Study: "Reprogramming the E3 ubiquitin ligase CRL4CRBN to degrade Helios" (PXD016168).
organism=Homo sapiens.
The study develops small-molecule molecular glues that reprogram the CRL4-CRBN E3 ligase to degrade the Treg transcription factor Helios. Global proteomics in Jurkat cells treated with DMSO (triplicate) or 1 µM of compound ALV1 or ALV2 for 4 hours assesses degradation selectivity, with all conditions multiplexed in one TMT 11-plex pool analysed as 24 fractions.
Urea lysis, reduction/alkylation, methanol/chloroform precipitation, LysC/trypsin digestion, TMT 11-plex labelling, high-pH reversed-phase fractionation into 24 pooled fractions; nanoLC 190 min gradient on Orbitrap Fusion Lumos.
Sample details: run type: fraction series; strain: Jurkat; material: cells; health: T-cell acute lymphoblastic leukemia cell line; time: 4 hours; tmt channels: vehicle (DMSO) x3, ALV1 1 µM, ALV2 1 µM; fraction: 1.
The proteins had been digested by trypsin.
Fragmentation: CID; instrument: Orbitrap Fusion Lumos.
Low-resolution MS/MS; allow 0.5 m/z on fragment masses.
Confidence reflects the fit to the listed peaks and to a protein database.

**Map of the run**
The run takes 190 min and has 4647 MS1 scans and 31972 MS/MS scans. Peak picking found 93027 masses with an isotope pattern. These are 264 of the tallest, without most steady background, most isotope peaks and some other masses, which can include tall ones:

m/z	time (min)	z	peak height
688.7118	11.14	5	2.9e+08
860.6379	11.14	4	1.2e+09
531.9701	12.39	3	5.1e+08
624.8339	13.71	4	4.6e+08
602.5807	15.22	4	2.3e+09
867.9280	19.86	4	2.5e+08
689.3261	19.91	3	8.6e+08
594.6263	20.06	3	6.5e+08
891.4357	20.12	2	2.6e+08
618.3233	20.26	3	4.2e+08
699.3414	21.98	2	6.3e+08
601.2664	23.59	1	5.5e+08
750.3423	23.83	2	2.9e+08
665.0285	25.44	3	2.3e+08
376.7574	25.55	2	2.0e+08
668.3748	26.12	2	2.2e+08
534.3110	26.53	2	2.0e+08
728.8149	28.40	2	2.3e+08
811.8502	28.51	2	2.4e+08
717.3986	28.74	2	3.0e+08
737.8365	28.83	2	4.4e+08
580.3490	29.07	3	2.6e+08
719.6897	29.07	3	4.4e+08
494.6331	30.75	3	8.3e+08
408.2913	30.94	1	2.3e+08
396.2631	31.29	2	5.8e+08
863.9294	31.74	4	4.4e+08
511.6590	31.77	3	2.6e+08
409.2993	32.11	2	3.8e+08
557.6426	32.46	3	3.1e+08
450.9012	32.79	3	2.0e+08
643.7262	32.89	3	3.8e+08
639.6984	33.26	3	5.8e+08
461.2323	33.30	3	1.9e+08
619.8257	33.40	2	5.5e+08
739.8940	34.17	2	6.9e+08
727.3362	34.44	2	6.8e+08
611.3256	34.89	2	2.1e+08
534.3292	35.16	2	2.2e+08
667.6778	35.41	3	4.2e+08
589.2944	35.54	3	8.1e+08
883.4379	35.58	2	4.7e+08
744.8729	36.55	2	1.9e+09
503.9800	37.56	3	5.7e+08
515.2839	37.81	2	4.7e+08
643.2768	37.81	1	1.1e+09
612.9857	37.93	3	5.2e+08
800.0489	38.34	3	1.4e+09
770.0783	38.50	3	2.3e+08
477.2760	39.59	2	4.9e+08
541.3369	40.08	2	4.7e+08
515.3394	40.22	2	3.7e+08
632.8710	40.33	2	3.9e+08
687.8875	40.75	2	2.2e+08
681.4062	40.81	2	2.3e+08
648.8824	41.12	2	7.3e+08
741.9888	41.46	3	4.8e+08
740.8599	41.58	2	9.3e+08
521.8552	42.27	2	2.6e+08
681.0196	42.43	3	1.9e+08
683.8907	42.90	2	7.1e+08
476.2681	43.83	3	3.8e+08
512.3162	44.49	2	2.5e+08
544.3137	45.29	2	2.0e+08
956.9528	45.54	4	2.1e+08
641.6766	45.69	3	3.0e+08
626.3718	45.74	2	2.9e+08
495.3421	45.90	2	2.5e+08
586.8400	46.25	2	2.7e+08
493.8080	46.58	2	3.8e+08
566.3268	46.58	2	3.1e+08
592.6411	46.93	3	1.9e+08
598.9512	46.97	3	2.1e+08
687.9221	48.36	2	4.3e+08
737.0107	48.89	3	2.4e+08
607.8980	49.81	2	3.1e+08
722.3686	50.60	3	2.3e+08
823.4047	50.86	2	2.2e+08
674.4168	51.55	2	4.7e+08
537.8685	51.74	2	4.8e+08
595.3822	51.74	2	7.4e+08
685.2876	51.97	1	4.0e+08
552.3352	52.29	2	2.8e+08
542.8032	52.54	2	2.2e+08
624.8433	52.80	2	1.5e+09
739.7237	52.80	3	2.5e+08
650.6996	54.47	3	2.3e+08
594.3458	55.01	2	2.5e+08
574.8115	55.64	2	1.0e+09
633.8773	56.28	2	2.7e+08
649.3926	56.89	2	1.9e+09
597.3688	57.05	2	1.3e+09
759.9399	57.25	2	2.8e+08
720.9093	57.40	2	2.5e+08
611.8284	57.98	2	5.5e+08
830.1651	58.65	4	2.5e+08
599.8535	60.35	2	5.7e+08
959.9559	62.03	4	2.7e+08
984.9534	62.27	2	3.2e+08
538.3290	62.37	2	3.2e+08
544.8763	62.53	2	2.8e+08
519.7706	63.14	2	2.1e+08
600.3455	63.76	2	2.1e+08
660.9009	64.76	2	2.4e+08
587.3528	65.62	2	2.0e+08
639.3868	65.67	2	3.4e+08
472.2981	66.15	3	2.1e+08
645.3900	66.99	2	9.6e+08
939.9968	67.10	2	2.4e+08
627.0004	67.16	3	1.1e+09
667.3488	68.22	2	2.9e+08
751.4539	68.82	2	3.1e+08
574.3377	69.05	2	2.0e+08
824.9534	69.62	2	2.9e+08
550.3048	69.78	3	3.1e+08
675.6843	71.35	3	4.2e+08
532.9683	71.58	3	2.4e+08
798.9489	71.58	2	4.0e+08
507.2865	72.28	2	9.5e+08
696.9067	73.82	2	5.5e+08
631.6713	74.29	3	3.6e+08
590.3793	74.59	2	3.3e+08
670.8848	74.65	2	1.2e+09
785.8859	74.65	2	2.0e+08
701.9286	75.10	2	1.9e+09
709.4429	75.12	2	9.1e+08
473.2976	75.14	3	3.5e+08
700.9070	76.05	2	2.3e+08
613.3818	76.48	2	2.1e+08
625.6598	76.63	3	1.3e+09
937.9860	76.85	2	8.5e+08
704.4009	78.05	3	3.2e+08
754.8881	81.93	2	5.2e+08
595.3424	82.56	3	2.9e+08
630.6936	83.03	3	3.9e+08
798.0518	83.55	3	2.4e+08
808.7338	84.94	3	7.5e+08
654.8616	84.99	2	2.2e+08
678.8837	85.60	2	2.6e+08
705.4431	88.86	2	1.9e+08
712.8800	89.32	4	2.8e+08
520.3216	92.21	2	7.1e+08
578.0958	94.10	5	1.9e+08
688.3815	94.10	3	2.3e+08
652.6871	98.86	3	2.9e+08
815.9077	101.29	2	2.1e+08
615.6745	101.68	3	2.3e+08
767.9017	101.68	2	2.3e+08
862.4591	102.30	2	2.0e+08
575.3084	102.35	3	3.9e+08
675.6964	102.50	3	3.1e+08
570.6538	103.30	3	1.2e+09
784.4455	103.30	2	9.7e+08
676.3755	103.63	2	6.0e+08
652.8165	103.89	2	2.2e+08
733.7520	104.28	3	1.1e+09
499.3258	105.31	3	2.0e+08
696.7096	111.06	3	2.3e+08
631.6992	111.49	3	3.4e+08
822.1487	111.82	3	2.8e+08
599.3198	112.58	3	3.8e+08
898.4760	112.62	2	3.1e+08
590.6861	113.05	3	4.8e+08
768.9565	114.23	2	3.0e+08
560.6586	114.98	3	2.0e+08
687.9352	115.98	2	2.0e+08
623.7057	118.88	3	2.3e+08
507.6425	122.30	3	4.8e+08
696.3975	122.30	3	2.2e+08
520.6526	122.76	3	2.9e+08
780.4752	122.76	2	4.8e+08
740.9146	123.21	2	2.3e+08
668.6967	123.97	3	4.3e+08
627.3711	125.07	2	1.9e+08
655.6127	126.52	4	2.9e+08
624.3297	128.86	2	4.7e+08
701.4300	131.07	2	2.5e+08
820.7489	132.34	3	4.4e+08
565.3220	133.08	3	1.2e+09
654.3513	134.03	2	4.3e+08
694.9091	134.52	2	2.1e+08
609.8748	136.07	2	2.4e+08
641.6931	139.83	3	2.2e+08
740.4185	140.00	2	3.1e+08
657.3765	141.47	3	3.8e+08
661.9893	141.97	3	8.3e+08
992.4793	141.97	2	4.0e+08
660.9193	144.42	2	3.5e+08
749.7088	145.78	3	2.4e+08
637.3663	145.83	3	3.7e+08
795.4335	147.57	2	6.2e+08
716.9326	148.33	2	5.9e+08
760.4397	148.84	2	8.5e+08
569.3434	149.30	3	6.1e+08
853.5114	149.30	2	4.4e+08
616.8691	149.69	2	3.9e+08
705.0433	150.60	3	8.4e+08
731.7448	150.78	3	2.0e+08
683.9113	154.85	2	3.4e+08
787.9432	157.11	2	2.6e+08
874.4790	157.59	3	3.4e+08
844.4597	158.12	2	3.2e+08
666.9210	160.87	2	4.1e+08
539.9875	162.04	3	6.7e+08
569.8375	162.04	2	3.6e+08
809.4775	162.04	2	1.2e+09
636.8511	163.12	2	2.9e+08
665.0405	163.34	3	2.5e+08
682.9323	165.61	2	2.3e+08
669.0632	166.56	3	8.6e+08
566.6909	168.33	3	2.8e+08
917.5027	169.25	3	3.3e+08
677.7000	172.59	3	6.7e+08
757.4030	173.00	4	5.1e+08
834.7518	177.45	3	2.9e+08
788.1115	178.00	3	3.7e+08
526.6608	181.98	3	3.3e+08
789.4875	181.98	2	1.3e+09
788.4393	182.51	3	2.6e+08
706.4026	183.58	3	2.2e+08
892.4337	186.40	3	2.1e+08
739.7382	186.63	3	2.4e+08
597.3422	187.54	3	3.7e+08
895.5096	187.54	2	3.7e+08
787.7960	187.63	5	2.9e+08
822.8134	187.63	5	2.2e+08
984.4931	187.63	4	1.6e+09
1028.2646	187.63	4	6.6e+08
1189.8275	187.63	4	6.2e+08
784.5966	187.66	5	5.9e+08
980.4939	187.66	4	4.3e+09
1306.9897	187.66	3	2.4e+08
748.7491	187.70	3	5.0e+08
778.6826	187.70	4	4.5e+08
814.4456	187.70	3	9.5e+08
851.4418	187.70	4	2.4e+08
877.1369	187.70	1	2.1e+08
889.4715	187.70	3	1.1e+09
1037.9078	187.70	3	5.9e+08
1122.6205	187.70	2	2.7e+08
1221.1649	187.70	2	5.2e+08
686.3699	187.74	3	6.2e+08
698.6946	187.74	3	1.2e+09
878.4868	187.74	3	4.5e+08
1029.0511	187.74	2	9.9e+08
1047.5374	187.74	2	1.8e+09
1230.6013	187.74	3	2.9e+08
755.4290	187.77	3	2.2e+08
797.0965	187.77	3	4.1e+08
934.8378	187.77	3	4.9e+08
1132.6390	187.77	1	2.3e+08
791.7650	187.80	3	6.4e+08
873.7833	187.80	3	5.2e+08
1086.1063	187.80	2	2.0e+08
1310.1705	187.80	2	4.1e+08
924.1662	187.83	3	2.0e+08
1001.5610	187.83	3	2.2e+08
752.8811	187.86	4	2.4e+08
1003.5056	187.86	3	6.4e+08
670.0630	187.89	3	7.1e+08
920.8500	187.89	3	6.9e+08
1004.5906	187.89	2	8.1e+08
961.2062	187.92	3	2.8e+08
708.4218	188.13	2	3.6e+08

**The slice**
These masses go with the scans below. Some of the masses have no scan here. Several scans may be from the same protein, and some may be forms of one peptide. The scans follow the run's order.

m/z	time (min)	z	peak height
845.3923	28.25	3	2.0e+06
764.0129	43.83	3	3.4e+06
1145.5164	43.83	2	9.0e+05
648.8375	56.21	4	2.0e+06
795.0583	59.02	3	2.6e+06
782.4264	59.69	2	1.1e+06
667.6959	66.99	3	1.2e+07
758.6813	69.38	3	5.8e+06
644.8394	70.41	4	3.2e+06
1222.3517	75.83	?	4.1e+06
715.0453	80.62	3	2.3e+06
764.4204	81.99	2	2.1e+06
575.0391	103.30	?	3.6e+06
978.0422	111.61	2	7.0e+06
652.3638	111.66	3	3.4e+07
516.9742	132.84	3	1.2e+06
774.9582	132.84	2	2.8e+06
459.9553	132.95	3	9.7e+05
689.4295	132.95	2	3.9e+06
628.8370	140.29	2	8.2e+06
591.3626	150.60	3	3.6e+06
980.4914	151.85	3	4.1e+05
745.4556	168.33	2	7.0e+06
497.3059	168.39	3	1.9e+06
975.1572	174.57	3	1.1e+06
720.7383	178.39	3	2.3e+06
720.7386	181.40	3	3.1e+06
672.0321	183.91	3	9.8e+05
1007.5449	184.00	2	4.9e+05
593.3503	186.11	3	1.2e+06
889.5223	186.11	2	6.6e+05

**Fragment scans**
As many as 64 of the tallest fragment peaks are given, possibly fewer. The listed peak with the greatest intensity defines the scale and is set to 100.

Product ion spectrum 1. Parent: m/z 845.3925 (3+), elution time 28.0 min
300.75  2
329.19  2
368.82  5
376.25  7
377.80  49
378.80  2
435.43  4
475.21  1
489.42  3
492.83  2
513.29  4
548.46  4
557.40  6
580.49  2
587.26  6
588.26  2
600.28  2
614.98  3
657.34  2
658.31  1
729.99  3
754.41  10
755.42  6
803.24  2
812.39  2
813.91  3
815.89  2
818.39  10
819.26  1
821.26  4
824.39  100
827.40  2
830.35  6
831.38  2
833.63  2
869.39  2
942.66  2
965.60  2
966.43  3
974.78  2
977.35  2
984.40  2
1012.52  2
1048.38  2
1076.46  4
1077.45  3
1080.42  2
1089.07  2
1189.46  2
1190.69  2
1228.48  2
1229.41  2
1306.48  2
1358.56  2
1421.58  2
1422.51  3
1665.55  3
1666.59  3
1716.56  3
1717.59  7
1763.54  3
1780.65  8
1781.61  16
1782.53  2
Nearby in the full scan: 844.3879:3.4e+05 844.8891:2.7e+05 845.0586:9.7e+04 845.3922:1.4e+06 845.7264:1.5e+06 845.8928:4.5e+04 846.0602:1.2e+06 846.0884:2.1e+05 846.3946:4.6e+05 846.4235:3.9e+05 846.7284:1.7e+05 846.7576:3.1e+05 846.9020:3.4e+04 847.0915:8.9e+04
Labelled peaks: 300.75 y3^2+, 329.19 y4^2+, 376.25 y1, 377.80 y5^2+, 435.43 y6^2+, 492.83 y7^2+, 513.29 y2, 557.40 y8^2+, 587.26 b3, 588.26 b3 M+1, 600.28 y3, 614.98 y9^2+, 657.34 y4, 729.99 y11^2+, 754.41 y5, 755.42 y5 M+1, 812.39 b5-H2O, 824.39 b12-H2O^2+, 830.35 b5, 831.38 b5 M+1, 869.39 y6, 966.43 y7-H2O, 1076.46 b7, 1077.45 b7 M+1, 1228.48 y9, 1229.41 y9 M+1, 1421.58 b10, 1665.55 b12, 1666.59 b12 M+1, 1780.65 b13
First choice: [TMT6plex]-ELDQDM[Oxidation]VTEDEDDPGSHK[TMT6plex] [99%]

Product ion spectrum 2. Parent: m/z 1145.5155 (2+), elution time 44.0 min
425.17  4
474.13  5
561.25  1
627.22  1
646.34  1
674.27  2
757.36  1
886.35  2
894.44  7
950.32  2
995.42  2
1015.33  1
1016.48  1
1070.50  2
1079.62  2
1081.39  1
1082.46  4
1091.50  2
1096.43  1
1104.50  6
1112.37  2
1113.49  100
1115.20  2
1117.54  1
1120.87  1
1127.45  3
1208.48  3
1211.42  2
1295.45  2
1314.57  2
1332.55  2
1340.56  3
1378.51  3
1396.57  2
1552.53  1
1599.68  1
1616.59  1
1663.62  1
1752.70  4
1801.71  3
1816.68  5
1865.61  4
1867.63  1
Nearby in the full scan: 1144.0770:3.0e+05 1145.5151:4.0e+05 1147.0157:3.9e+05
Labelled peaks: 425.17 y3, 474.13 b2, 561.25 b3, 627.22 y5, 674.27 b4, 894.44 y8, 950.32 b6, 1082.46 y10, 1208.48 b8, 1295.45 b9, 1340.56 y12, 1378.51 b10-H2O, 1396.57 b10, 1816.68 y16, 1865.61 b15
First choice: [TMT6plex]-EDSIM[Oxidation]EEESTPAVSDYSR [99%]

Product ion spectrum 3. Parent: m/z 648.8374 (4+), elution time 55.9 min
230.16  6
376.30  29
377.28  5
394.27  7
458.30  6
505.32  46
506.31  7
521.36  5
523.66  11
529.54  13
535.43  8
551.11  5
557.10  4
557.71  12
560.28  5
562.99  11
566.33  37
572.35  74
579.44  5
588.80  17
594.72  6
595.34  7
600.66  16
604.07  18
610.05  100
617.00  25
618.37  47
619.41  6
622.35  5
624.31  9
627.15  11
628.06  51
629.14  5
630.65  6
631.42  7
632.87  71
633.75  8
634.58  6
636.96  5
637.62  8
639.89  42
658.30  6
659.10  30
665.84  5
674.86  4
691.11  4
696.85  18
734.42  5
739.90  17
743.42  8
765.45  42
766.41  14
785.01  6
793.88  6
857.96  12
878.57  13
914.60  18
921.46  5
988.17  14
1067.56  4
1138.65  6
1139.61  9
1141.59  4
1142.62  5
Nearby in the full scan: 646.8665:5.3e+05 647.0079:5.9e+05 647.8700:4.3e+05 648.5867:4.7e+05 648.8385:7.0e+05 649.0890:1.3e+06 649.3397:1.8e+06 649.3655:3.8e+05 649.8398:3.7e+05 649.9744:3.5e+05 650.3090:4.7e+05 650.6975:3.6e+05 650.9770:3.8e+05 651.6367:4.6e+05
Labelled peaks: 376.30 y1, 377.28 y1 M+1, 394.27 b4^2+, 458.30 b5^2+, 505.32 y2, 506.31 y2 M+1, 521.36 b2, 529.54 b11^3+, 572.35 b12^3+, 588.80 b7^2+, 610.05 b13^3+, 618.37 y3, 619.41 y3 M+1, 624.31 b8^2+, 658.30 b3, 659.10 b14^3+, 665.84 b9-H2O^2+, 674.86 b9^2+, 696.85 b15^3+, 739.90 b16^3+, 743.42 b10^2+, 765.45 y4, 766.41 y4 M+1, 793.88 b11^2+, 857.96 b12^2+, 878.57 y5, 914.60 b13^2+, 988.17 b14^2+
First choice: [TMT6plex]-YQHEQM[Oxidation]NATHTQLFLEK[TMT6plex] [99%]

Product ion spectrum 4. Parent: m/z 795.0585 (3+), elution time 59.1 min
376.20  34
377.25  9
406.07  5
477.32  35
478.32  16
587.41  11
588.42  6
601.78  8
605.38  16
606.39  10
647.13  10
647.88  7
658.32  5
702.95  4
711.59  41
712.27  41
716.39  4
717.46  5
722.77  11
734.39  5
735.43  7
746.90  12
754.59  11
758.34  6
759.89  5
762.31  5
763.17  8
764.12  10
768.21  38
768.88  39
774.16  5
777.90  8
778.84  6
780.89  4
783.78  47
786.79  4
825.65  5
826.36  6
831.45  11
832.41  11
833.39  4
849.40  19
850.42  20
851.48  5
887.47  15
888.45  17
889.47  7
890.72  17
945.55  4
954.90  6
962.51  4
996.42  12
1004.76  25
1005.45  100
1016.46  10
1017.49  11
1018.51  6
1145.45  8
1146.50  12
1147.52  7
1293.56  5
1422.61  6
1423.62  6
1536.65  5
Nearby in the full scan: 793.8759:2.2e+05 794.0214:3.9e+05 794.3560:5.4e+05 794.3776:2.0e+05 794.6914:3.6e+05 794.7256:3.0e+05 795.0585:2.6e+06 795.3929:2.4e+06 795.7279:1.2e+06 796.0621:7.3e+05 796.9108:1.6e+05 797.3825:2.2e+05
Labelled peaks: 376.20 y1, 377.25 y1 M+1, 477.32 y2, 587.41 y3-H2O, 605.38 y3, 647.13 b9^2+, 711.59 b10^2+, 716.39 y4-H2O, 717.46 y4-NH3, 734.39 y4, 768.21 b11^2+, 831.45 y5-H2O, 849.40 y5, 887.47 b6, 962.51 y6, 1004.76 b15^2+, 1016.46 b7, 1145.45 b8
First choice: [TMT6plex]-TVNEDVEEM[Oxidation]EIDEQTK[TMT6plex] [99%]

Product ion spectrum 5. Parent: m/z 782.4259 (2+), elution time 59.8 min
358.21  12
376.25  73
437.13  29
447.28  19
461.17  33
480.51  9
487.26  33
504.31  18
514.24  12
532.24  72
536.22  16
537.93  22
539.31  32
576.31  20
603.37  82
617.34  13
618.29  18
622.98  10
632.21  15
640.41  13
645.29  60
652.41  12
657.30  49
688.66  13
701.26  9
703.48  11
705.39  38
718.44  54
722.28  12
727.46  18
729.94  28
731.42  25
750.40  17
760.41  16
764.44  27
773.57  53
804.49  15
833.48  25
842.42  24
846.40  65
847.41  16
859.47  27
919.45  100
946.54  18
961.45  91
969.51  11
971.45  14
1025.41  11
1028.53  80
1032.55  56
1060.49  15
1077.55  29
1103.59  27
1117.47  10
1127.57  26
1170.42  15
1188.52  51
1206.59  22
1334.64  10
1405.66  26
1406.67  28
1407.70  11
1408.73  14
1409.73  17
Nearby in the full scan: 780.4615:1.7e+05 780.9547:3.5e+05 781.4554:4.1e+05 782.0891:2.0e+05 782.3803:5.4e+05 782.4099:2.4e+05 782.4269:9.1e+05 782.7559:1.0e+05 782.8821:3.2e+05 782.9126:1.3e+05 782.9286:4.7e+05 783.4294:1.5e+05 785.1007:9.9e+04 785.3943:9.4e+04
Labelled peaks: 358.21 b1, 376.25 y1, 487.26 b2, 504.31 y2, 539.31 y7^2+, 603.37 y3, 618.29 b3, 718.44 y4, 731.42 b4, 773.57 precursor-H2O^2+, 833.48 y5, 846.40 b5, 847.41 b5 M+1, 946.54 y6, 961.45 b6, 1060.49 b7, 1077.55 y7, 1188.52 b8, 1206.59 y8
First choice: [TMT6plex]-QEMLDDVQK[TMT6plex] [99%]

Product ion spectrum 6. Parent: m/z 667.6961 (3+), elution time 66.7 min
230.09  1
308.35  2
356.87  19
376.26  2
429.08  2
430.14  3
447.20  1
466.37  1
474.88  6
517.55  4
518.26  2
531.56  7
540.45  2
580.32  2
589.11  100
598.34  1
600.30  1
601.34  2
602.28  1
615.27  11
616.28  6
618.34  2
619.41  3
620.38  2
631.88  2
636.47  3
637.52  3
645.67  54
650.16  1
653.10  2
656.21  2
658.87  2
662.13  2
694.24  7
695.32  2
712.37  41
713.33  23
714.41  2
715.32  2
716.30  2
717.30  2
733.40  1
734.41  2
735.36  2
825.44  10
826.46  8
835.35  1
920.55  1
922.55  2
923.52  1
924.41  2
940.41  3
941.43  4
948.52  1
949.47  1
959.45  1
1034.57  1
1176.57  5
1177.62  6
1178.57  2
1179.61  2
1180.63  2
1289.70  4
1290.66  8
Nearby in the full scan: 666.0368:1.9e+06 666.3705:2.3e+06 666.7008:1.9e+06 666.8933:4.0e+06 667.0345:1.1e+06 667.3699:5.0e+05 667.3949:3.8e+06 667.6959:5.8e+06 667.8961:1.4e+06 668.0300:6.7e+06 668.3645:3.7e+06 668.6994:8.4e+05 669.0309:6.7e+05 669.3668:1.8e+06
Labelled peaks: 356.87 y7^2+, 430.14 y4-NH3, 474.88 b6^2+, 589.11 b8^2+, 615.27 y6, 616.28 y6 M+1, 636.47 b9-H2O^2+, 645.67 b9^2+, 712.37 y7, 713.33 y7 M+1, 825.44 y8, 940.41 y9, 1176.57 b8, 1289.70 b9
First choice: [TMT6plex]-RFETANLDIPPANASR [98%]

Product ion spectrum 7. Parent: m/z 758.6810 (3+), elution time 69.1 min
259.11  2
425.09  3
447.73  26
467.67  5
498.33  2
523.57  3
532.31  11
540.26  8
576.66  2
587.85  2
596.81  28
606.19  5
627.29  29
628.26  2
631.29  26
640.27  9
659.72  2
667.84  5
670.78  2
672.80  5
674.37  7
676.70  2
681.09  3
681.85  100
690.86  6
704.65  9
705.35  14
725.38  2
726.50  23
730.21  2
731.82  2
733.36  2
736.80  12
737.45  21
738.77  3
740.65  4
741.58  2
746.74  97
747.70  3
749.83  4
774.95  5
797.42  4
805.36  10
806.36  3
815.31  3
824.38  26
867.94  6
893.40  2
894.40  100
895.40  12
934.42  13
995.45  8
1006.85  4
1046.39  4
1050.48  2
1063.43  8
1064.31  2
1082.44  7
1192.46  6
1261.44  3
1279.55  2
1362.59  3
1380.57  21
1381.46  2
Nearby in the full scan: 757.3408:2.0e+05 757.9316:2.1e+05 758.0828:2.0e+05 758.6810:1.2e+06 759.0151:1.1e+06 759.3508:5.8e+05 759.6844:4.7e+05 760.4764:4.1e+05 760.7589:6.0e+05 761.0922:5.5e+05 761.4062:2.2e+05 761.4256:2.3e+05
Against scan 2, the neutral mass is about 16.00 Da lighter. Shared peaks include scan 2's b4, y3, y5, y8 and y10. Shifted by that mass: that scan's b6 to 934.42, b8 to 1192.46, b9 to 1279.55, b10 to 1380.57.
Labelled peaks: 425.09 y3, 447.73 y8^2+, 498.33 y9^2+, 532.31 b7^2+, 540.26 y4, 596.81 b8^2+, 606.19 y11^2+, 627.29 y5, 628.26 y5 M+1, 631.29 b9-H2O^2+, 640.27 b9^2+, 674.37 b4, 681.85 b10-H2O^2+, 690.86 b10^2+, 726.50 y13-H2O^2+ or y6, 774.95 b12^2+, 797.42 y7, 805.36 b5, 806.36 b5 M+1, 815.31 b13-H2O^2+, 824.38 b13^2+, 867.94 b14^2+, 894.40 y8, 895.40 y8 M+1, 934.42 b6, 995.45 y9, 1006.85 b16^2+, 1050.48 b17^2+, 1063.43 b7, 1064.31 b7 M+1, 1082.44 y10, 1192.46 b8, 1279.55 b9, 1362.59 b10-H2O, 1380.57 b10, 1381.46 b10 M+1
First choice: [TMT6plex]-EDSIMEEESTPAVSDYSR [99%]

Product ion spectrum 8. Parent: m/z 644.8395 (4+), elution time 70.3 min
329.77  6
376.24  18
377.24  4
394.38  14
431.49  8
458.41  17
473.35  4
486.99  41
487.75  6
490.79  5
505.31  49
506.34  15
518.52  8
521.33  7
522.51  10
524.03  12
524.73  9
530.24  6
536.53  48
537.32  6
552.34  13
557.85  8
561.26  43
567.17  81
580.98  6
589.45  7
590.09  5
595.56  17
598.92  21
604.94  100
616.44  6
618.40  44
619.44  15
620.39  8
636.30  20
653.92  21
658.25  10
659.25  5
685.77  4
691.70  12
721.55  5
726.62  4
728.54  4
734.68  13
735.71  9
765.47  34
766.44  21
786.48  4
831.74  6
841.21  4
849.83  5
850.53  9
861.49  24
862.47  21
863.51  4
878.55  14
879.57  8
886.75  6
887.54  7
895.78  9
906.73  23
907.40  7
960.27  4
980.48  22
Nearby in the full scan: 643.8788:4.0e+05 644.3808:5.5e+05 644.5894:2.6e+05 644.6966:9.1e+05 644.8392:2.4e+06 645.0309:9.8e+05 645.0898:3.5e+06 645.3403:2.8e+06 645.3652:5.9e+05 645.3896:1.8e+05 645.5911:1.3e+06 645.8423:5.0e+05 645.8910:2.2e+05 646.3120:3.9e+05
Relative to scan 3, this peptide measures about 15.99 Da lighter. Shared peaks include that scan's b2, b4^2+, b5^2+, y1, y2, y3, y4 and y5. Shifted by that mass, divided by the ion's charge: that scan's b8^2+ to 616.44, b12^2+ to 849.83, b12^3+ to 567.17, b13^2+ to 906.73, b13^3+ to 604.94.
Labelled peaks: 329.77 b3^2+, 376.24 y1, 377.24 y1 M+1, 394.38 b4^2+, 458.41 b5^2+, 505.31 y2, 506.34 y2 M+1, 521.33 b2, 524.03 b6^2+, 567.17 b12^3+, 604.94 b13^3+, 616.44 b8^2+, 618.40 y3, 619.44 y3 M+1, 653.92 b14^3+, 765.47 y4, 766.44 y4 M+1, 849.83 b12^2+, 861.49 y5-NH3, 878.55 y5, 879.57 y5 M+1, 895.78 y13^2+, 906.73 b13^2+
First choice: [TMT6plex]-YQHEQMNATHTQLFLEK[TMT6plex] [99%]

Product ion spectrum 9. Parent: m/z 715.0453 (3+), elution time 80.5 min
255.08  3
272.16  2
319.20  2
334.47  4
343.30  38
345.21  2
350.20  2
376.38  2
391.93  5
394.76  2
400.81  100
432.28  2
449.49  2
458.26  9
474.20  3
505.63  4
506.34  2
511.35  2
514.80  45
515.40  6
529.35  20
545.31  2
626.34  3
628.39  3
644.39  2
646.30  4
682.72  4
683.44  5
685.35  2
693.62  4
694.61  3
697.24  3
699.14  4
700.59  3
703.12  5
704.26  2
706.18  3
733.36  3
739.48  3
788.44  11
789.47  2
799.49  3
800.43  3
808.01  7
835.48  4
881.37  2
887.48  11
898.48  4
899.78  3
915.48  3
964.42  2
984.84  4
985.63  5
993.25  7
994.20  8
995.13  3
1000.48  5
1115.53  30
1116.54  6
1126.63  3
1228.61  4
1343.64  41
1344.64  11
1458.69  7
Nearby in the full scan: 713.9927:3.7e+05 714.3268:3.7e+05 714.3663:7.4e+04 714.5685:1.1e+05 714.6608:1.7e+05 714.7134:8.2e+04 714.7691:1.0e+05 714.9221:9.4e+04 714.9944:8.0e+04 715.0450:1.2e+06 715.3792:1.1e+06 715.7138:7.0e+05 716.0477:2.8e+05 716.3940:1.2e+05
Labelled peaks: 319.20 y3, 343.30 y6^2+, 345.21 b1, 400.81 y7^2+, 432.28 y4, 458.26 y8^2+, 474.20 b2, 511.35 y5-H2O, 514.80 y9^2+, 529.35 y5, 545.31 b3, 628.39 b4-H2O, 646.30 b4, 685.35 y6, 788.44 b6, 789.47 b6 M+1, 800.43 y7, 808.01 b13^2+, 835.48 y16^2+, 887.48 b7, 898.48 y8-NH3, 915.48 y8, 1000.48 b8, 1115.53 b9, 1116.54 b9 M+1, 1228.61 b10, 1343.64 b11, 1344.64 b11 M+1, 1458.69 b12
First choice: [TMT6plex]-DEATAAVIDLN[Deamidated]DRPIGSR [99%]

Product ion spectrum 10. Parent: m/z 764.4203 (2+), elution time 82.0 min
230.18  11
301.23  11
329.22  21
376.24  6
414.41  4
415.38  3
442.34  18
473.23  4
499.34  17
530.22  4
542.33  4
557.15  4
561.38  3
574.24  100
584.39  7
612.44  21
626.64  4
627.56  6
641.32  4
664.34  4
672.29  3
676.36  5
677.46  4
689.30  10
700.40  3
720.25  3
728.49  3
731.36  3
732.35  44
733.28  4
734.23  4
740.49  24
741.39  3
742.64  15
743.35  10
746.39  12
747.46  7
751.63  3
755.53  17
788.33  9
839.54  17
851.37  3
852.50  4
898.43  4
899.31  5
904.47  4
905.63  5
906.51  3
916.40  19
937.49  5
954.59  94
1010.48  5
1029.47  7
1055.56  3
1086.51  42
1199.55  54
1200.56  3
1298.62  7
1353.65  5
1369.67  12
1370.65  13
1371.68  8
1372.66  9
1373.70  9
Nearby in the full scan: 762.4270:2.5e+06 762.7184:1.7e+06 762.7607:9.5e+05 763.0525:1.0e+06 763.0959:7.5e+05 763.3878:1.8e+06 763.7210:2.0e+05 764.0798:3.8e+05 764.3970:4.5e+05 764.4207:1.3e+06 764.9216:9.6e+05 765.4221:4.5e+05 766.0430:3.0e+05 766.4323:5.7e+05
Labelled peaks: 301.23 a1, 329.22 b1, 376.24 y4, 414.41 a2, 442.34 b2, 473.23 y5, 499.34 b3, 557.15 y6-NH3, 574.24 y6, 584.39 a4, 612.44 b4, 672.29 y7-NH3, 689.30 y7, 740.49 b5, 741.39 b5 M+1, 755.53 precursor-H2O^2+, 788.33 y8, 839.54 b6, 898.43 y9-H2O, 899.31 y9-NH3, 916.40 y9, 937.49 b7-NH3, 954.59 b7, 1029.47 y10, 1055.56 b8, 1086.51 y11, 1199.55 y12, 1200.56 y12 M+1, 1353.65 b12
First choice: [TMT6plex]-VLGIQVDTD[Dehydrated]GSGR [70%]; else [TMT6plex]-VLGIQVDTDGS[Dehydrated]GR [15%]
Too few site-determining ions to place the modification firmly.

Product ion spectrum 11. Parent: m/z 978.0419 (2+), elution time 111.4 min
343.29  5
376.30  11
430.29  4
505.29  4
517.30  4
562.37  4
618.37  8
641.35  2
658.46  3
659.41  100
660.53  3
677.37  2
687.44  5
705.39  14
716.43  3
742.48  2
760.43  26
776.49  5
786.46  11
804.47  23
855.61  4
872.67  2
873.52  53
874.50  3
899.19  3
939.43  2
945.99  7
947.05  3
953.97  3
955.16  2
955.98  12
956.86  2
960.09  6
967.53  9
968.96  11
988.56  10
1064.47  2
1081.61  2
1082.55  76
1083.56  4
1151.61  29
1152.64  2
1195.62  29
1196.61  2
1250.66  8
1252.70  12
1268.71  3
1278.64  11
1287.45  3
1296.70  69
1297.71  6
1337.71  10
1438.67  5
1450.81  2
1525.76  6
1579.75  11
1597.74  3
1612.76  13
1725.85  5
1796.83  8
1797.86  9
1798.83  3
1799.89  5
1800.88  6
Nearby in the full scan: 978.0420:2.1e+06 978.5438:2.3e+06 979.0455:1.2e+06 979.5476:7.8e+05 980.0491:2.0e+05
Labelled peaks: 343.29 b1, 376.30 y1, 430.29 b2, 505.29 y2, 517.30 b3, 562.37 y3, 618.37 b4, 641.35 y4-H2O, 659.41 y4, 660.53 y4 M+1, 677.37 a5, 687.44 b5-H2O, 705.39 b5, 742.48 y5-H2O, 760.43 y5, 776.49 a6, 786.46 b6-H2O, 804.47 b6, 855.61 y6-H2O, 873.52 y6, 874.50 y6 M+1, 967.53 b7, 968.96 precursor-H2O^2+, 988.56 y7, 1064.47 b8-H2O, 1082.55 b8, 1083.56 b8 M+1, 1151.61 y8, 1152.64 y8 M+1, 1195.62 b9, 1196.61 b9 M+1, 1250.66 y9, 1268.71 a10, 1278.64 b10-H2O, 1296.70 b10, 1297.71 b10 M+1, 1337.71 y10, 1438.67 y11, 1450.81 b12, 1525.76 y12, 1579.75 b13, 1612.76 y13
First choice: [TMT6plex]-LSSTSVYDLTPGEK[TMT6plex] [99%]

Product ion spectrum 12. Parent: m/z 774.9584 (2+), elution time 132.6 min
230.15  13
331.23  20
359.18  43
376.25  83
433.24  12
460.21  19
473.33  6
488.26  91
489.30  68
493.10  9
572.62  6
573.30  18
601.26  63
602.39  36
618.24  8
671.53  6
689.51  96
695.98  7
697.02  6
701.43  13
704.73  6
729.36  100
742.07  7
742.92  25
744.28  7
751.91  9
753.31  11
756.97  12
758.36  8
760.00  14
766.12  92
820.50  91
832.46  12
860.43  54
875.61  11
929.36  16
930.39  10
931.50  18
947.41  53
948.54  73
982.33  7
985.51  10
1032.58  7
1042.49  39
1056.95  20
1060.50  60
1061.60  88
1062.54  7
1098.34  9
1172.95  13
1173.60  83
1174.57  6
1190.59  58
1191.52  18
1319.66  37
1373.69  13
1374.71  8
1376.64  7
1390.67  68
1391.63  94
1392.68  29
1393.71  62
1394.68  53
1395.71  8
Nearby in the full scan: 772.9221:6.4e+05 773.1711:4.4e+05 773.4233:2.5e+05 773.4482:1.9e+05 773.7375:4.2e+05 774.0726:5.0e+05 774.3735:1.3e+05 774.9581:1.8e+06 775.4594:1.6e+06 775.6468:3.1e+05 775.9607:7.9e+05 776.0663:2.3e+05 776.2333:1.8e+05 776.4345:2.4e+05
Labelled peaks: 331.23 a1, 359.18 b1, 376.25 y1, 460.21 a2, 488.26 b2, 573.30 a3, 601.26 b3, 671.53 y4-H2O, 689.51 y4, 729.36 b4, 766.12 precursor-H2O^2+, 820.50 y5, 860.43 b5, 929.36 b6-H2O, 931.50 y6-NH3, 947.41 b6, 948.54 y6, 1032.58 a7, 1042.49 b7-H2O, 1060.50 b7, 1061.60 y7, 1062.54 y7 M+1, 1173.60 b8, 1174.57 b8 M+1, 1190.59 y8, 1191.52 y8 M+1
First choice: [TMT6plex]-EELQMSLLK[TMT6plex] [99%]

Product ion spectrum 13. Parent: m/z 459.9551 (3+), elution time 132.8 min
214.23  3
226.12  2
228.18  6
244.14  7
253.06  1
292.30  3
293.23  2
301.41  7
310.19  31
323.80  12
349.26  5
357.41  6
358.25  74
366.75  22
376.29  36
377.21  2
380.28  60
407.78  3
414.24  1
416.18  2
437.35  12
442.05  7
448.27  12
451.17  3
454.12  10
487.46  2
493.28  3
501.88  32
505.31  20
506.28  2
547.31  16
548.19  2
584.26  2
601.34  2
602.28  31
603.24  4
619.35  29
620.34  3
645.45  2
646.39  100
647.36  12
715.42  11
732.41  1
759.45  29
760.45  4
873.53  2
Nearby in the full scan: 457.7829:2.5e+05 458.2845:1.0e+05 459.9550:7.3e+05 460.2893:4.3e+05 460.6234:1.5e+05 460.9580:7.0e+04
Labelled peaks: 310.19 y3^2+, 323.80 b4^2+, 358.25 y1-H2O, 366.75 y4^2+, 376.29 y1, 377.21 y1 M+1, 380.28 b5^2+, 437.35 b6^2+, 448.27 a2, 454.12 precursor-H2O^3+, 501.88 b7^2+, 505.31 y2, 506.28 y2 M+1, 547.31 b3, 548.19 b3 M+1, 601.34 y3-H2O, 602.28 y3-NH3, 603.24 y3-NH3 M+1, 619.35 y3, 620.34 y3 M+1, 646.39 b4, 647.36 b4 M+1, 715.42 y4-NH3, 732.41 y4, 759.45 b5, 760.45 b5 M+1, 873.53 b6
First choice: [TMT6plex]-VFAVLNEK[TMT6plex] [99%]

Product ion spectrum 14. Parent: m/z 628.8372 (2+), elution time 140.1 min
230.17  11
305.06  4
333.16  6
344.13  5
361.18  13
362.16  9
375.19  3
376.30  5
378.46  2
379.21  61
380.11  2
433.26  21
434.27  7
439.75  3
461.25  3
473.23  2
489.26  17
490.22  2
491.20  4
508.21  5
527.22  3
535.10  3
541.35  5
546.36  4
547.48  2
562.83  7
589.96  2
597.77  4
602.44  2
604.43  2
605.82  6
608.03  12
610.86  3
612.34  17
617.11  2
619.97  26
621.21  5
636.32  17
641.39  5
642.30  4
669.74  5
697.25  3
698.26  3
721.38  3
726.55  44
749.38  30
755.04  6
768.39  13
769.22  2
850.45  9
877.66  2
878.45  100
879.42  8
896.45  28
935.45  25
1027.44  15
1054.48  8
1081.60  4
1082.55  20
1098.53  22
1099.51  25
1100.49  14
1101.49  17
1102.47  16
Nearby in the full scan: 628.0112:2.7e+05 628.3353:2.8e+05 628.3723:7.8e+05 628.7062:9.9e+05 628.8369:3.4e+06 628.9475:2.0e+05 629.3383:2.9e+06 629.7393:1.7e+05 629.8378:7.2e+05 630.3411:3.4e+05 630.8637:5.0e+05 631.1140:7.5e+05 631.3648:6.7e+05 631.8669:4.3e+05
Labelled peaks: 305.06 y2-NH3, 333.16 a1, 361.18 b1, 379.21 y3, 380.11 y3 M+1, 461.25 a2, 489.26 b2, 491.20 y4-NH3, 508.21 y4, 619.97 precursor-H2O^2+, 636.32 b3, 721.38 a4, 749.38 b4, 768.39 y6, 769.22 y6 M+1, 850.45 a5, 878.45 b5, 896.45 y7, 935.45 b6, 1082.55 b7
First choice: [TMT6plex]-MQFLEGFR [99%]

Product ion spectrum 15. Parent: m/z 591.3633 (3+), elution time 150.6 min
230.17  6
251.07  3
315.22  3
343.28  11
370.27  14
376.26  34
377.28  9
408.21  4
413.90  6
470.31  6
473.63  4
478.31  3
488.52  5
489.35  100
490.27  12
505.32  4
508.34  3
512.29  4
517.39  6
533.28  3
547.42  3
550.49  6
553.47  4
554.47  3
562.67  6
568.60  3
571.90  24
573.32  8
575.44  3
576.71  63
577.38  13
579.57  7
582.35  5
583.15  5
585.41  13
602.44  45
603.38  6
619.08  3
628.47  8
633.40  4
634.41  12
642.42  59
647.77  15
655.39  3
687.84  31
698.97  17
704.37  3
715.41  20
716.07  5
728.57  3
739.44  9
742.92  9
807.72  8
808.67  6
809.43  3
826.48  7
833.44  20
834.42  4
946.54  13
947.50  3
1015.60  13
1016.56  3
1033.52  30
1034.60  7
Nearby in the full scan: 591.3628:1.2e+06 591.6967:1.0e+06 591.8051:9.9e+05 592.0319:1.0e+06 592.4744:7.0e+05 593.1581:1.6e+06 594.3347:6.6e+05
Labelled peaks: 315.22 a1, 343.28 b1, 370.27 y4^2+, 376.26 y1, 377.28 y1 M+1, 413.90 y5^2+, 470.31 y6^2+, 489.35 y2, 490.27 y2 M+1, 517.39 b7^2+, 575.44 a3, 602.44 y3, 642.42 b9^2+, 698.97 b10^2+, 704.37 b4, 715.41 y10^2+, 739.44 y4, 826.48 y5, 833.44 b5, 834.42 b5 M+1, 946.54 b6, 947.50 b6 M+1, 1015.60 b7-H2O, 1016.56 b7-H2O M+1, 1033.52 b7, 1034.60 b7 M+1
First choice: [TMT6plex]-IPYTELSHIIK[TMT6plex] [99%]

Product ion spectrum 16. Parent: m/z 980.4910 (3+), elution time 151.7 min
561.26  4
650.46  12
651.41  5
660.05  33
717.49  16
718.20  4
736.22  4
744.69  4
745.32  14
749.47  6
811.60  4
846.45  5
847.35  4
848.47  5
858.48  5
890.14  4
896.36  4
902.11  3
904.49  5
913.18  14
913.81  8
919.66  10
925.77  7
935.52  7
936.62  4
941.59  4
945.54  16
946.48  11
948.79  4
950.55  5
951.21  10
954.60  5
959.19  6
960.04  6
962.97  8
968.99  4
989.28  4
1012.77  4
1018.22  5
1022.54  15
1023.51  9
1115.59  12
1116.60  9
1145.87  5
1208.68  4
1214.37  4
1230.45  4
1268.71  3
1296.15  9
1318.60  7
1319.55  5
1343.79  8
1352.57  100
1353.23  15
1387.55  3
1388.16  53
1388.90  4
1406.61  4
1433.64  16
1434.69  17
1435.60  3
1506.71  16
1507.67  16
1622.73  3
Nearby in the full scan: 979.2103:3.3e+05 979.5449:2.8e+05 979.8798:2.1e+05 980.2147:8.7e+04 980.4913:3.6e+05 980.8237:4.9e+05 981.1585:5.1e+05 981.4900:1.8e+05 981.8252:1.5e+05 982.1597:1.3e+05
Labelled peaks: 650.46 y5, 651.41 y5 M+1, 660.05 b11^2+, 717.49 y13^2+, 745.32 b5, 749.47 y6, 811.60 y15^2+, 846.45 b6, 848.47 y7, 935.52 y8, 936.62 y8 M+1, 945.54 b7, 946.48 b7 M+1, 954.60 y18^2+, 1022.54 y9, 1023.51 y9 M+1, 1115.59 b9-H2O, 1116.60 b9-H2O M+1, 1208.68 y11, 1214.37 b22^2+, 1352.57 b24^2+, 1388.16 b25^2+, 1433.64 y13, 1434.69 y13 M+1, 1506.71 b13, 1507.67 b13 M+1
First choice: [TMT6plex]-TETPSTVSTNASTPQSVSSVVHYLAM[Oxidation] [99%]

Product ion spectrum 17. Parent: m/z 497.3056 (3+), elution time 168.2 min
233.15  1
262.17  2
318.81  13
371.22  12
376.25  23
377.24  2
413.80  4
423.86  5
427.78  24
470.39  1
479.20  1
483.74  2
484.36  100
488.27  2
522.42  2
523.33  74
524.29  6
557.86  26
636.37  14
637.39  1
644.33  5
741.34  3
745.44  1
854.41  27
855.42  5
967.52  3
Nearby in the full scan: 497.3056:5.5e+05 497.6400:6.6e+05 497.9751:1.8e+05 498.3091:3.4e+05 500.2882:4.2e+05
Labelled peaks: 318.81 y3^2+, 371.22 b5^2+, 376.25 y1, 377.24 y1 M+1, 423.86 y5^2+, 427.78 b6^2+, 484.36 b7^2+, 523.33 y2, 524.29 y2 M+1, 557.86 b8^2+, 636.37 y3, 637.39 y3 M+1, 644.33 b4, 741.34 b5, 854.41 b6, 855.42 b6 M+1, 967.52 b7
First choice: [TMT6plex]-DAIDPLLFK[TMT6plex] [99%]

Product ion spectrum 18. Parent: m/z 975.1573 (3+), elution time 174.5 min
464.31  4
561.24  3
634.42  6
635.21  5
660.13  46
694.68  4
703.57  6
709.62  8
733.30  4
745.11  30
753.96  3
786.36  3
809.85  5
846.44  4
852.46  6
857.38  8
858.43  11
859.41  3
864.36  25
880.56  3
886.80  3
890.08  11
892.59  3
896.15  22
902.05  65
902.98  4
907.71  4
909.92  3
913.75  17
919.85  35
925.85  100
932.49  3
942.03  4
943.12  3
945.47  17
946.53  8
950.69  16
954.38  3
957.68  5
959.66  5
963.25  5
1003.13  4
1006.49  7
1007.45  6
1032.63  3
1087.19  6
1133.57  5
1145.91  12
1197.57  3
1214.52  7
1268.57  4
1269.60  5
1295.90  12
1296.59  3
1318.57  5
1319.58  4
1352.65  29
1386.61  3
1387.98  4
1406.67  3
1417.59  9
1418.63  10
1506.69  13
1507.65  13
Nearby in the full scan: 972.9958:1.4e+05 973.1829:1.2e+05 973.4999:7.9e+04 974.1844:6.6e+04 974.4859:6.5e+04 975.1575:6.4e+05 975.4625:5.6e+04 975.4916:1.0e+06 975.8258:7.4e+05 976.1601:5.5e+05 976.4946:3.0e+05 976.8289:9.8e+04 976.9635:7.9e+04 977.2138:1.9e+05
Compared with scan 16, the neutral mass is about 16.00 Da lighter. Shared peaks include that scan's b6, b7, b11^2+, b13 and b24^2+. Shifted by that mass, divided by the ion's charge: scan 16's y5 to 634.42, y6 to 733.30, y9 to 1006.49, y13 to 1417.59, y13^2+ to 709.62.
Labelled peaks: 561.24 b3, 634.42 y5, 660.13 b11^2+, 709.62 y13^2+, 733.30 y6, 745.11 b13-H2O^2+ or b5, 753.96 b13^2+, 846.44 b6, 896.15 y17^2+, 909.92 b16^2+, 945.47 b7, 950.69 b17-H2O^2+, 959.66 b17^2+, 1003.13 b18^2+, 1006.49 y9, 1032.63 b8, 1145.91 b21^2+, 1295.90 b23^2+, 1318.57 b11, 1319.58 b11 M+1, 1352.65 b24^2+, 1417.59 y13, 1418.63 y13 M+1, 1506.69 b13, 1507.65 b13 M+1
First choice: [TMT6plex]-TETPSTVSTNASTPQSVSSVVHYLAM [99%]

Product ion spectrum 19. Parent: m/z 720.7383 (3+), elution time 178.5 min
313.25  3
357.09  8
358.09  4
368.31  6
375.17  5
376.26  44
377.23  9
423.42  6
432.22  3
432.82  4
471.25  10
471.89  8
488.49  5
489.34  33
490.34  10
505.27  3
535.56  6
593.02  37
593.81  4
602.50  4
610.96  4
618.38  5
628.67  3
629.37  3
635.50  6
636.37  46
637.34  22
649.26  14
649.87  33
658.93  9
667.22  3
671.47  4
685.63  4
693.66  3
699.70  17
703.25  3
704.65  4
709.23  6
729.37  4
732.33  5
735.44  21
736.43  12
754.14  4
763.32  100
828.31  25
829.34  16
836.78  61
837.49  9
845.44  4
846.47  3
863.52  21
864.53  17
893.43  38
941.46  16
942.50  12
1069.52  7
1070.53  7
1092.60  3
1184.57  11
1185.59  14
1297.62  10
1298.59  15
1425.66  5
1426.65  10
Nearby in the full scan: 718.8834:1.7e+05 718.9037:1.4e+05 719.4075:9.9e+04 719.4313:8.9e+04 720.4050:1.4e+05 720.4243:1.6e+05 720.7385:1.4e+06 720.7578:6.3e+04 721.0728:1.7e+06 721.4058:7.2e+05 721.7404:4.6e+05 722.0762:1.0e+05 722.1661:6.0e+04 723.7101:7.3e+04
Labelled peaks: 368.31 y4^2+, 376.26 y1, 377.23 y1 M+1, 432.22 y5^2+, 471.25 b3 or b7^2+, 489.34 y2, 490.34 y2 M+1, 593.02 b9^2+, 618.38 y3-H2O, 636.37 y3, 637.34 y3 M+1, 649.26 b10^2+, 729.37 b5, 735.44 y4, 736.43 y4 M+1, 763.32 b12^2+, 828.31 b6, 829.34 b6 M+1, 836.78 b13^2+, 863.52 y5, 893.43 b14^2+, 941.46 b7, 942.50 b7 M+1, 1069.52 b8, 1184.57 b9, 1297.62 b10, 1425.66 b11
First choice: [TMT6plex]-PSGEEVLQDIQVM[Oxidation]LK[TMT6plex] [99%]

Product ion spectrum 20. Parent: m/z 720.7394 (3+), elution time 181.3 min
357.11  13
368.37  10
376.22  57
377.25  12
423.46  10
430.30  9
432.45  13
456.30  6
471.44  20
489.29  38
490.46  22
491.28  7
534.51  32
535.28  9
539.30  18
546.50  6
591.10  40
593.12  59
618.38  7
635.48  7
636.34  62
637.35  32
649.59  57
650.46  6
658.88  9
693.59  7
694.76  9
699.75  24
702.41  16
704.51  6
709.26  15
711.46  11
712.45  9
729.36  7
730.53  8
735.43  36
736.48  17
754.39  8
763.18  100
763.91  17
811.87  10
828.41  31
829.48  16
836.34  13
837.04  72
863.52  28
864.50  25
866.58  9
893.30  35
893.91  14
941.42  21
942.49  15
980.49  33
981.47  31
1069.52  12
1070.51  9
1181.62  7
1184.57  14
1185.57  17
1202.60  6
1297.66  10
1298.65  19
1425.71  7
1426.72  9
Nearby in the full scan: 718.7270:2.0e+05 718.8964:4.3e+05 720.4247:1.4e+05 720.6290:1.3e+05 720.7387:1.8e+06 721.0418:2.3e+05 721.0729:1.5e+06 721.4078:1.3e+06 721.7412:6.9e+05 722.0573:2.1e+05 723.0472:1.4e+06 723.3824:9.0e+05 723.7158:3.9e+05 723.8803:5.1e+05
The same precursor as scan 19, but 3 min later. Recurring here: scan 19's b14^2+, y1, y2, y3, y4, y4^2+, y5 and y5^2+.
Labelled peaks: 368.37 y4^2+, 376.22 y1, 377.25 y1 M+1, 432.45 y5^2+, 471.44 b7^2+, 489.29 y2, 546.50 y7^2+, 593.12 b9^2+, 618.38 y3-H2O, 636.34 y3, 637.35 y3 M+1, 649.59 b10^2+, 704.51 b11-H2O^2+, 729.36 b5, 735.43 y4, 736.48 y4 M+1, 763.18 b12^2+, 828.41 b6, 829.48 b6 M+1, 836.34 b13^2+, 863.52 y5, 893.30 b14^2+, 941.42 b7, 942.49 b7 M+1, 1069.52 b8, 1070.51 b8 M+1, 1184.57 b9, 1202.60 y8-NH3, 1297.66 b10, 1425.71 b11
First choice: [TMT6plex]-PSGEEVLQDIQVM[Oxidation]LK[TMT6plex] [99%]

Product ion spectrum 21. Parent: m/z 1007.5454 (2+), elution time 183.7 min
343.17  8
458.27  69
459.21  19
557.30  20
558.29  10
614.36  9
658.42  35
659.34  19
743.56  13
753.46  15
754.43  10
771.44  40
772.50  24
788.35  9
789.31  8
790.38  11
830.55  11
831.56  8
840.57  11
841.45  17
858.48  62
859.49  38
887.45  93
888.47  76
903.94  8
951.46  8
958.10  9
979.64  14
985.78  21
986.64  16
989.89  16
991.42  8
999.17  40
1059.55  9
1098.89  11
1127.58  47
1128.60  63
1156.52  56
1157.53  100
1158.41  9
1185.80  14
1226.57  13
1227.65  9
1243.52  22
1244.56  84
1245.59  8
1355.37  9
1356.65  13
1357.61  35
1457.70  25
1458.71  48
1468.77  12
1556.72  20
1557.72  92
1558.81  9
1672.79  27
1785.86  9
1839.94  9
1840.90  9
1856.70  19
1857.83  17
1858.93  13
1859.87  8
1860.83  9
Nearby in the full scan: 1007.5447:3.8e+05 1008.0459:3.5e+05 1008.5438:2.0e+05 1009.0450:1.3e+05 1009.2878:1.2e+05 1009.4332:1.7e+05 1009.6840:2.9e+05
Labelled peaks: 343.17 b1, 458.27 b2, 459.21 b2 M+1, 557.30 b3, 558.29 b3 M+1, 658.42 b4, 659.34 b4 M+1, 753.46 b5-H2O, 771.44 b5, 772.50 b5 M+1, 788.35 y7, 830.55 a6, 840.57 b6-H2O, 841.45 b6-NH3, 858.48 b6, 859.49 b6 M+1, 887.45 y8, 1059.55 y10, 1127.58 b9, 1156.52 y11, 1226.57 b10 or y12-NH3, 1243.52 y12, 1356.65 y13, 1457.70 y14, 1556.72 y15, 1839.94 b16, 1840.90 b16 M+1
First choice: [TMT6plex]-LDVTLSPGDVAGIGWER [99%]

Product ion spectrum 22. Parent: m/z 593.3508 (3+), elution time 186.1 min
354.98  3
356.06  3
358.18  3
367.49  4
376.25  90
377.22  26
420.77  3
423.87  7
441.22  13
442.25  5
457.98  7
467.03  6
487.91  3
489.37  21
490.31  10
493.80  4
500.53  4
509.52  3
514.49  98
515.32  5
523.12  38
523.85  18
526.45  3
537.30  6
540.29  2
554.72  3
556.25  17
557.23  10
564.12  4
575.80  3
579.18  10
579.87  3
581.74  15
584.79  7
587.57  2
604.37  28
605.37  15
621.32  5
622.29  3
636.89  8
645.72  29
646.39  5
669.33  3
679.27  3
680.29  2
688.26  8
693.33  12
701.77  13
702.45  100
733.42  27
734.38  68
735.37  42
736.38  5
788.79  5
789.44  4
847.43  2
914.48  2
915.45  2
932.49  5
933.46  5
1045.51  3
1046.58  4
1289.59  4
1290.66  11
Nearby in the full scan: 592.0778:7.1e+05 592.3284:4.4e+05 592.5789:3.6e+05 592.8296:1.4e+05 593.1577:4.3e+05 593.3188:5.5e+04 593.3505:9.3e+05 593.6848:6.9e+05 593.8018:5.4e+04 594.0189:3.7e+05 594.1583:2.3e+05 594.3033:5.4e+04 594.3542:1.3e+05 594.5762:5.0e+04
Labelled peaks: 376.25 y1, 377.22 y1 M+1, 423.87 y5^2+, 441.22 b2-NH3, 442.25 b2-NH3 M+1, 489.37 y2, 514.49 b7-H2O^2+, 523.12 y7^2+ or b7^2+, 579.18 y8^2+ or b8-H2O^2+, 604.37 y3, 621.32 b3, 622.29 b3 M+1, 645.72 b9^2+, 693.33 b10-H2O^2+ or b10-NH3^2+, 701.77 b10^2+, 733.42 y4, 734.38 b4, 735.37 b4 M+1, 914.48 b6-H2O, 932.49 b6, 1045.51 b7, 1289.59 b9
First choice: [TMT6plex]-DLYLPTIEDIK[TMT6plex] [99%]

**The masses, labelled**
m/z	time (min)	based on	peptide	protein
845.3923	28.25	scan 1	[TMT6plex]-ELDQDM[Oxidation]VTEDEDDPGSHK[TMT6plex]	BAZ1A
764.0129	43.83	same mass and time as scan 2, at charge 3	[TMT6plex]-EDSIM[Oxidation]EEESTPAVSDYSR	UBR1
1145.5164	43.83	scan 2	[TMT6plex]-EDSIM[Oxidation]EEESTPAVSDYSR	UBR1
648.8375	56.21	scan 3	[TMT6plex]-YQHEQM[Oxidation]NATHTQLFLEK[TMT6plex]	TRIP11
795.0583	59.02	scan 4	[TMT6plex]-TVNEDVEEM[Oxidation]EIDEQTK[TMT6plex]	BAZ1A
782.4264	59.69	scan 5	[TMT6plex]-QEMLDDVQK[TMT6plex]	TRIP11
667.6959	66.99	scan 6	[TMT6plex]-RFETANLDIPPANASR	RBM12
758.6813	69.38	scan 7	[TMT6plex]-EDSIMEEESTPAVSDYSR	UBR1
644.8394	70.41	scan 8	[TMT6plex]-YQHEQMNATHTQLFLEK[TMT6plex]	TRIP11
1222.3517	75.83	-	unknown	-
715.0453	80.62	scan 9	[TMT6plex]-DEATAAVIDLN[Deamidated]DRPIGSR	RBM12
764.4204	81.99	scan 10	[TMT6plex]-VLGIQVDTD[Dehydrated]GSGR (site uncertain)	MCM5
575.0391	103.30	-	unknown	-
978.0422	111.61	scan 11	[TMT6plex]-LSSTSVYDLTPGEK[TMT6plex]	BAZ1A
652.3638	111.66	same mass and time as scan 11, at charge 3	[TMT6plex]-LSSTSVYDLTPGEK[TMT6plex]	BAZ1A
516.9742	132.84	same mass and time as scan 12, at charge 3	[TMT6plex]-EELQMSLLK[TMT6plex]	TRIP11
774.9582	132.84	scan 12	[TMT6plex]-EELQMSLLK[TMT6plex]	TRIP11
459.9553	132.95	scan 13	[TMT6plex]-VFAVLNEK[TMT6plex]	TRIP11
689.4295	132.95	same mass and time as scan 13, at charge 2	[TMT6plex]-VFAVLNEK[TMT6plex]	TRIP11
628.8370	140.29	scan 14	[TMT6plex]-MQFLEGFR	UBR1
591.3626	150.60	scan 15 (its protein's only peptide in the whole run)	[TMT6plex]-IPYTELSHIIK[TMT6plex]	KAT2A (rests on one peptide)
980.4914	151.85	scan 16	[TMT6plex]-TETPSTVSTNASTPQSVSSVVHYLAM[Oxidation]	BAZ1A
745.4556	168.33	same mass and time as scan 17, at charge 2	[TMT6plex]-DAIDPLLFK[TMT6plex]	BAZ1A
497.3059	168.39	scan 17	[TMT6plex]-DAIDPLLFK[TMT6plex]	BAZ1A
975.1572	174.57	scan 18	[TMT6plex]-TETPSTVSTNASTPQSVSSVVHYLAM	BAZ1A
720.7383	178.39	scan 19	[TMT6plex]-PSGEEVLQDIQVM[Oxidation]LK[TMT6plex]	MCM5
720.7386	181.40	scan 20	[TMT6plex]-PSGEEVLQDIQVM[Oxidation]LK[TMT6plex]	MCM5
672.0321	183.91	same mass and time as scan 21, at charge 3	[TMT6plex]-LDVTLSPGDVAGIGWER	HECTD4
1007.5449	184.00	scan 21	[TMT6plex]-LDVTLSPGDVAGIGWER	HECTD4
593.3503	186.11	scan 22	[TMT6plex]-DLYLPTIEDIK[TMT6plex]	HECTD4
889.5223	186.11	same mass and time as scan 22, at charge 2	[TMT6plex]-DLYLPTIEDIK[TMT6plex]	HECTD4

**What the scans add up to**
- Scans 1, 4, 11, 16, 17 and 18: 5 peptides of Bromodomain adjacent to zinc finger domain protein 1A (BAZ1A, Q9NRL2). These scans cover residues 183-191, 600-613, 724-741, 1030-1045 and 1057-1082 of its 1556 residues.
- Scans 2, 7 and 14: 2 peptides of E3 ubiquitin-protein ligase UBR1 (UBR1, Q8IWV7). These scans cover residues 496-503 and 1062-1079 of its 1749 residues.
- Scans 3, 5, 8, 12 and 13: 4 peptides of Thyroid receptor-interacting protein 11 (TRIP11, Q15643). These scans cover residues 439-447, 945-961, 1101-1108 and 1758-1766 of its 1979 residues.
- Scans 6 and 9: 2 peptides of RNA-binding protein 12 (RBM12, Q9NTZ6). These scans cover residues 89-104 and 908-925 of its 932 residues.
- Scans 10, 19 and 20: 2 peptides of DNA replication licensing factor MCM5 (MCM5, P33992). These scans cover residues 115-129 and 296-308 of its 734 residues.
- Scans 21 and 22: 2 peptides of Probable E3 ubiquitin-protein ligase HECTD4 (HECTD4, Q9Y4D8). These scans cover residues 2060-2076 and 2311-2321 of its 3996 residues.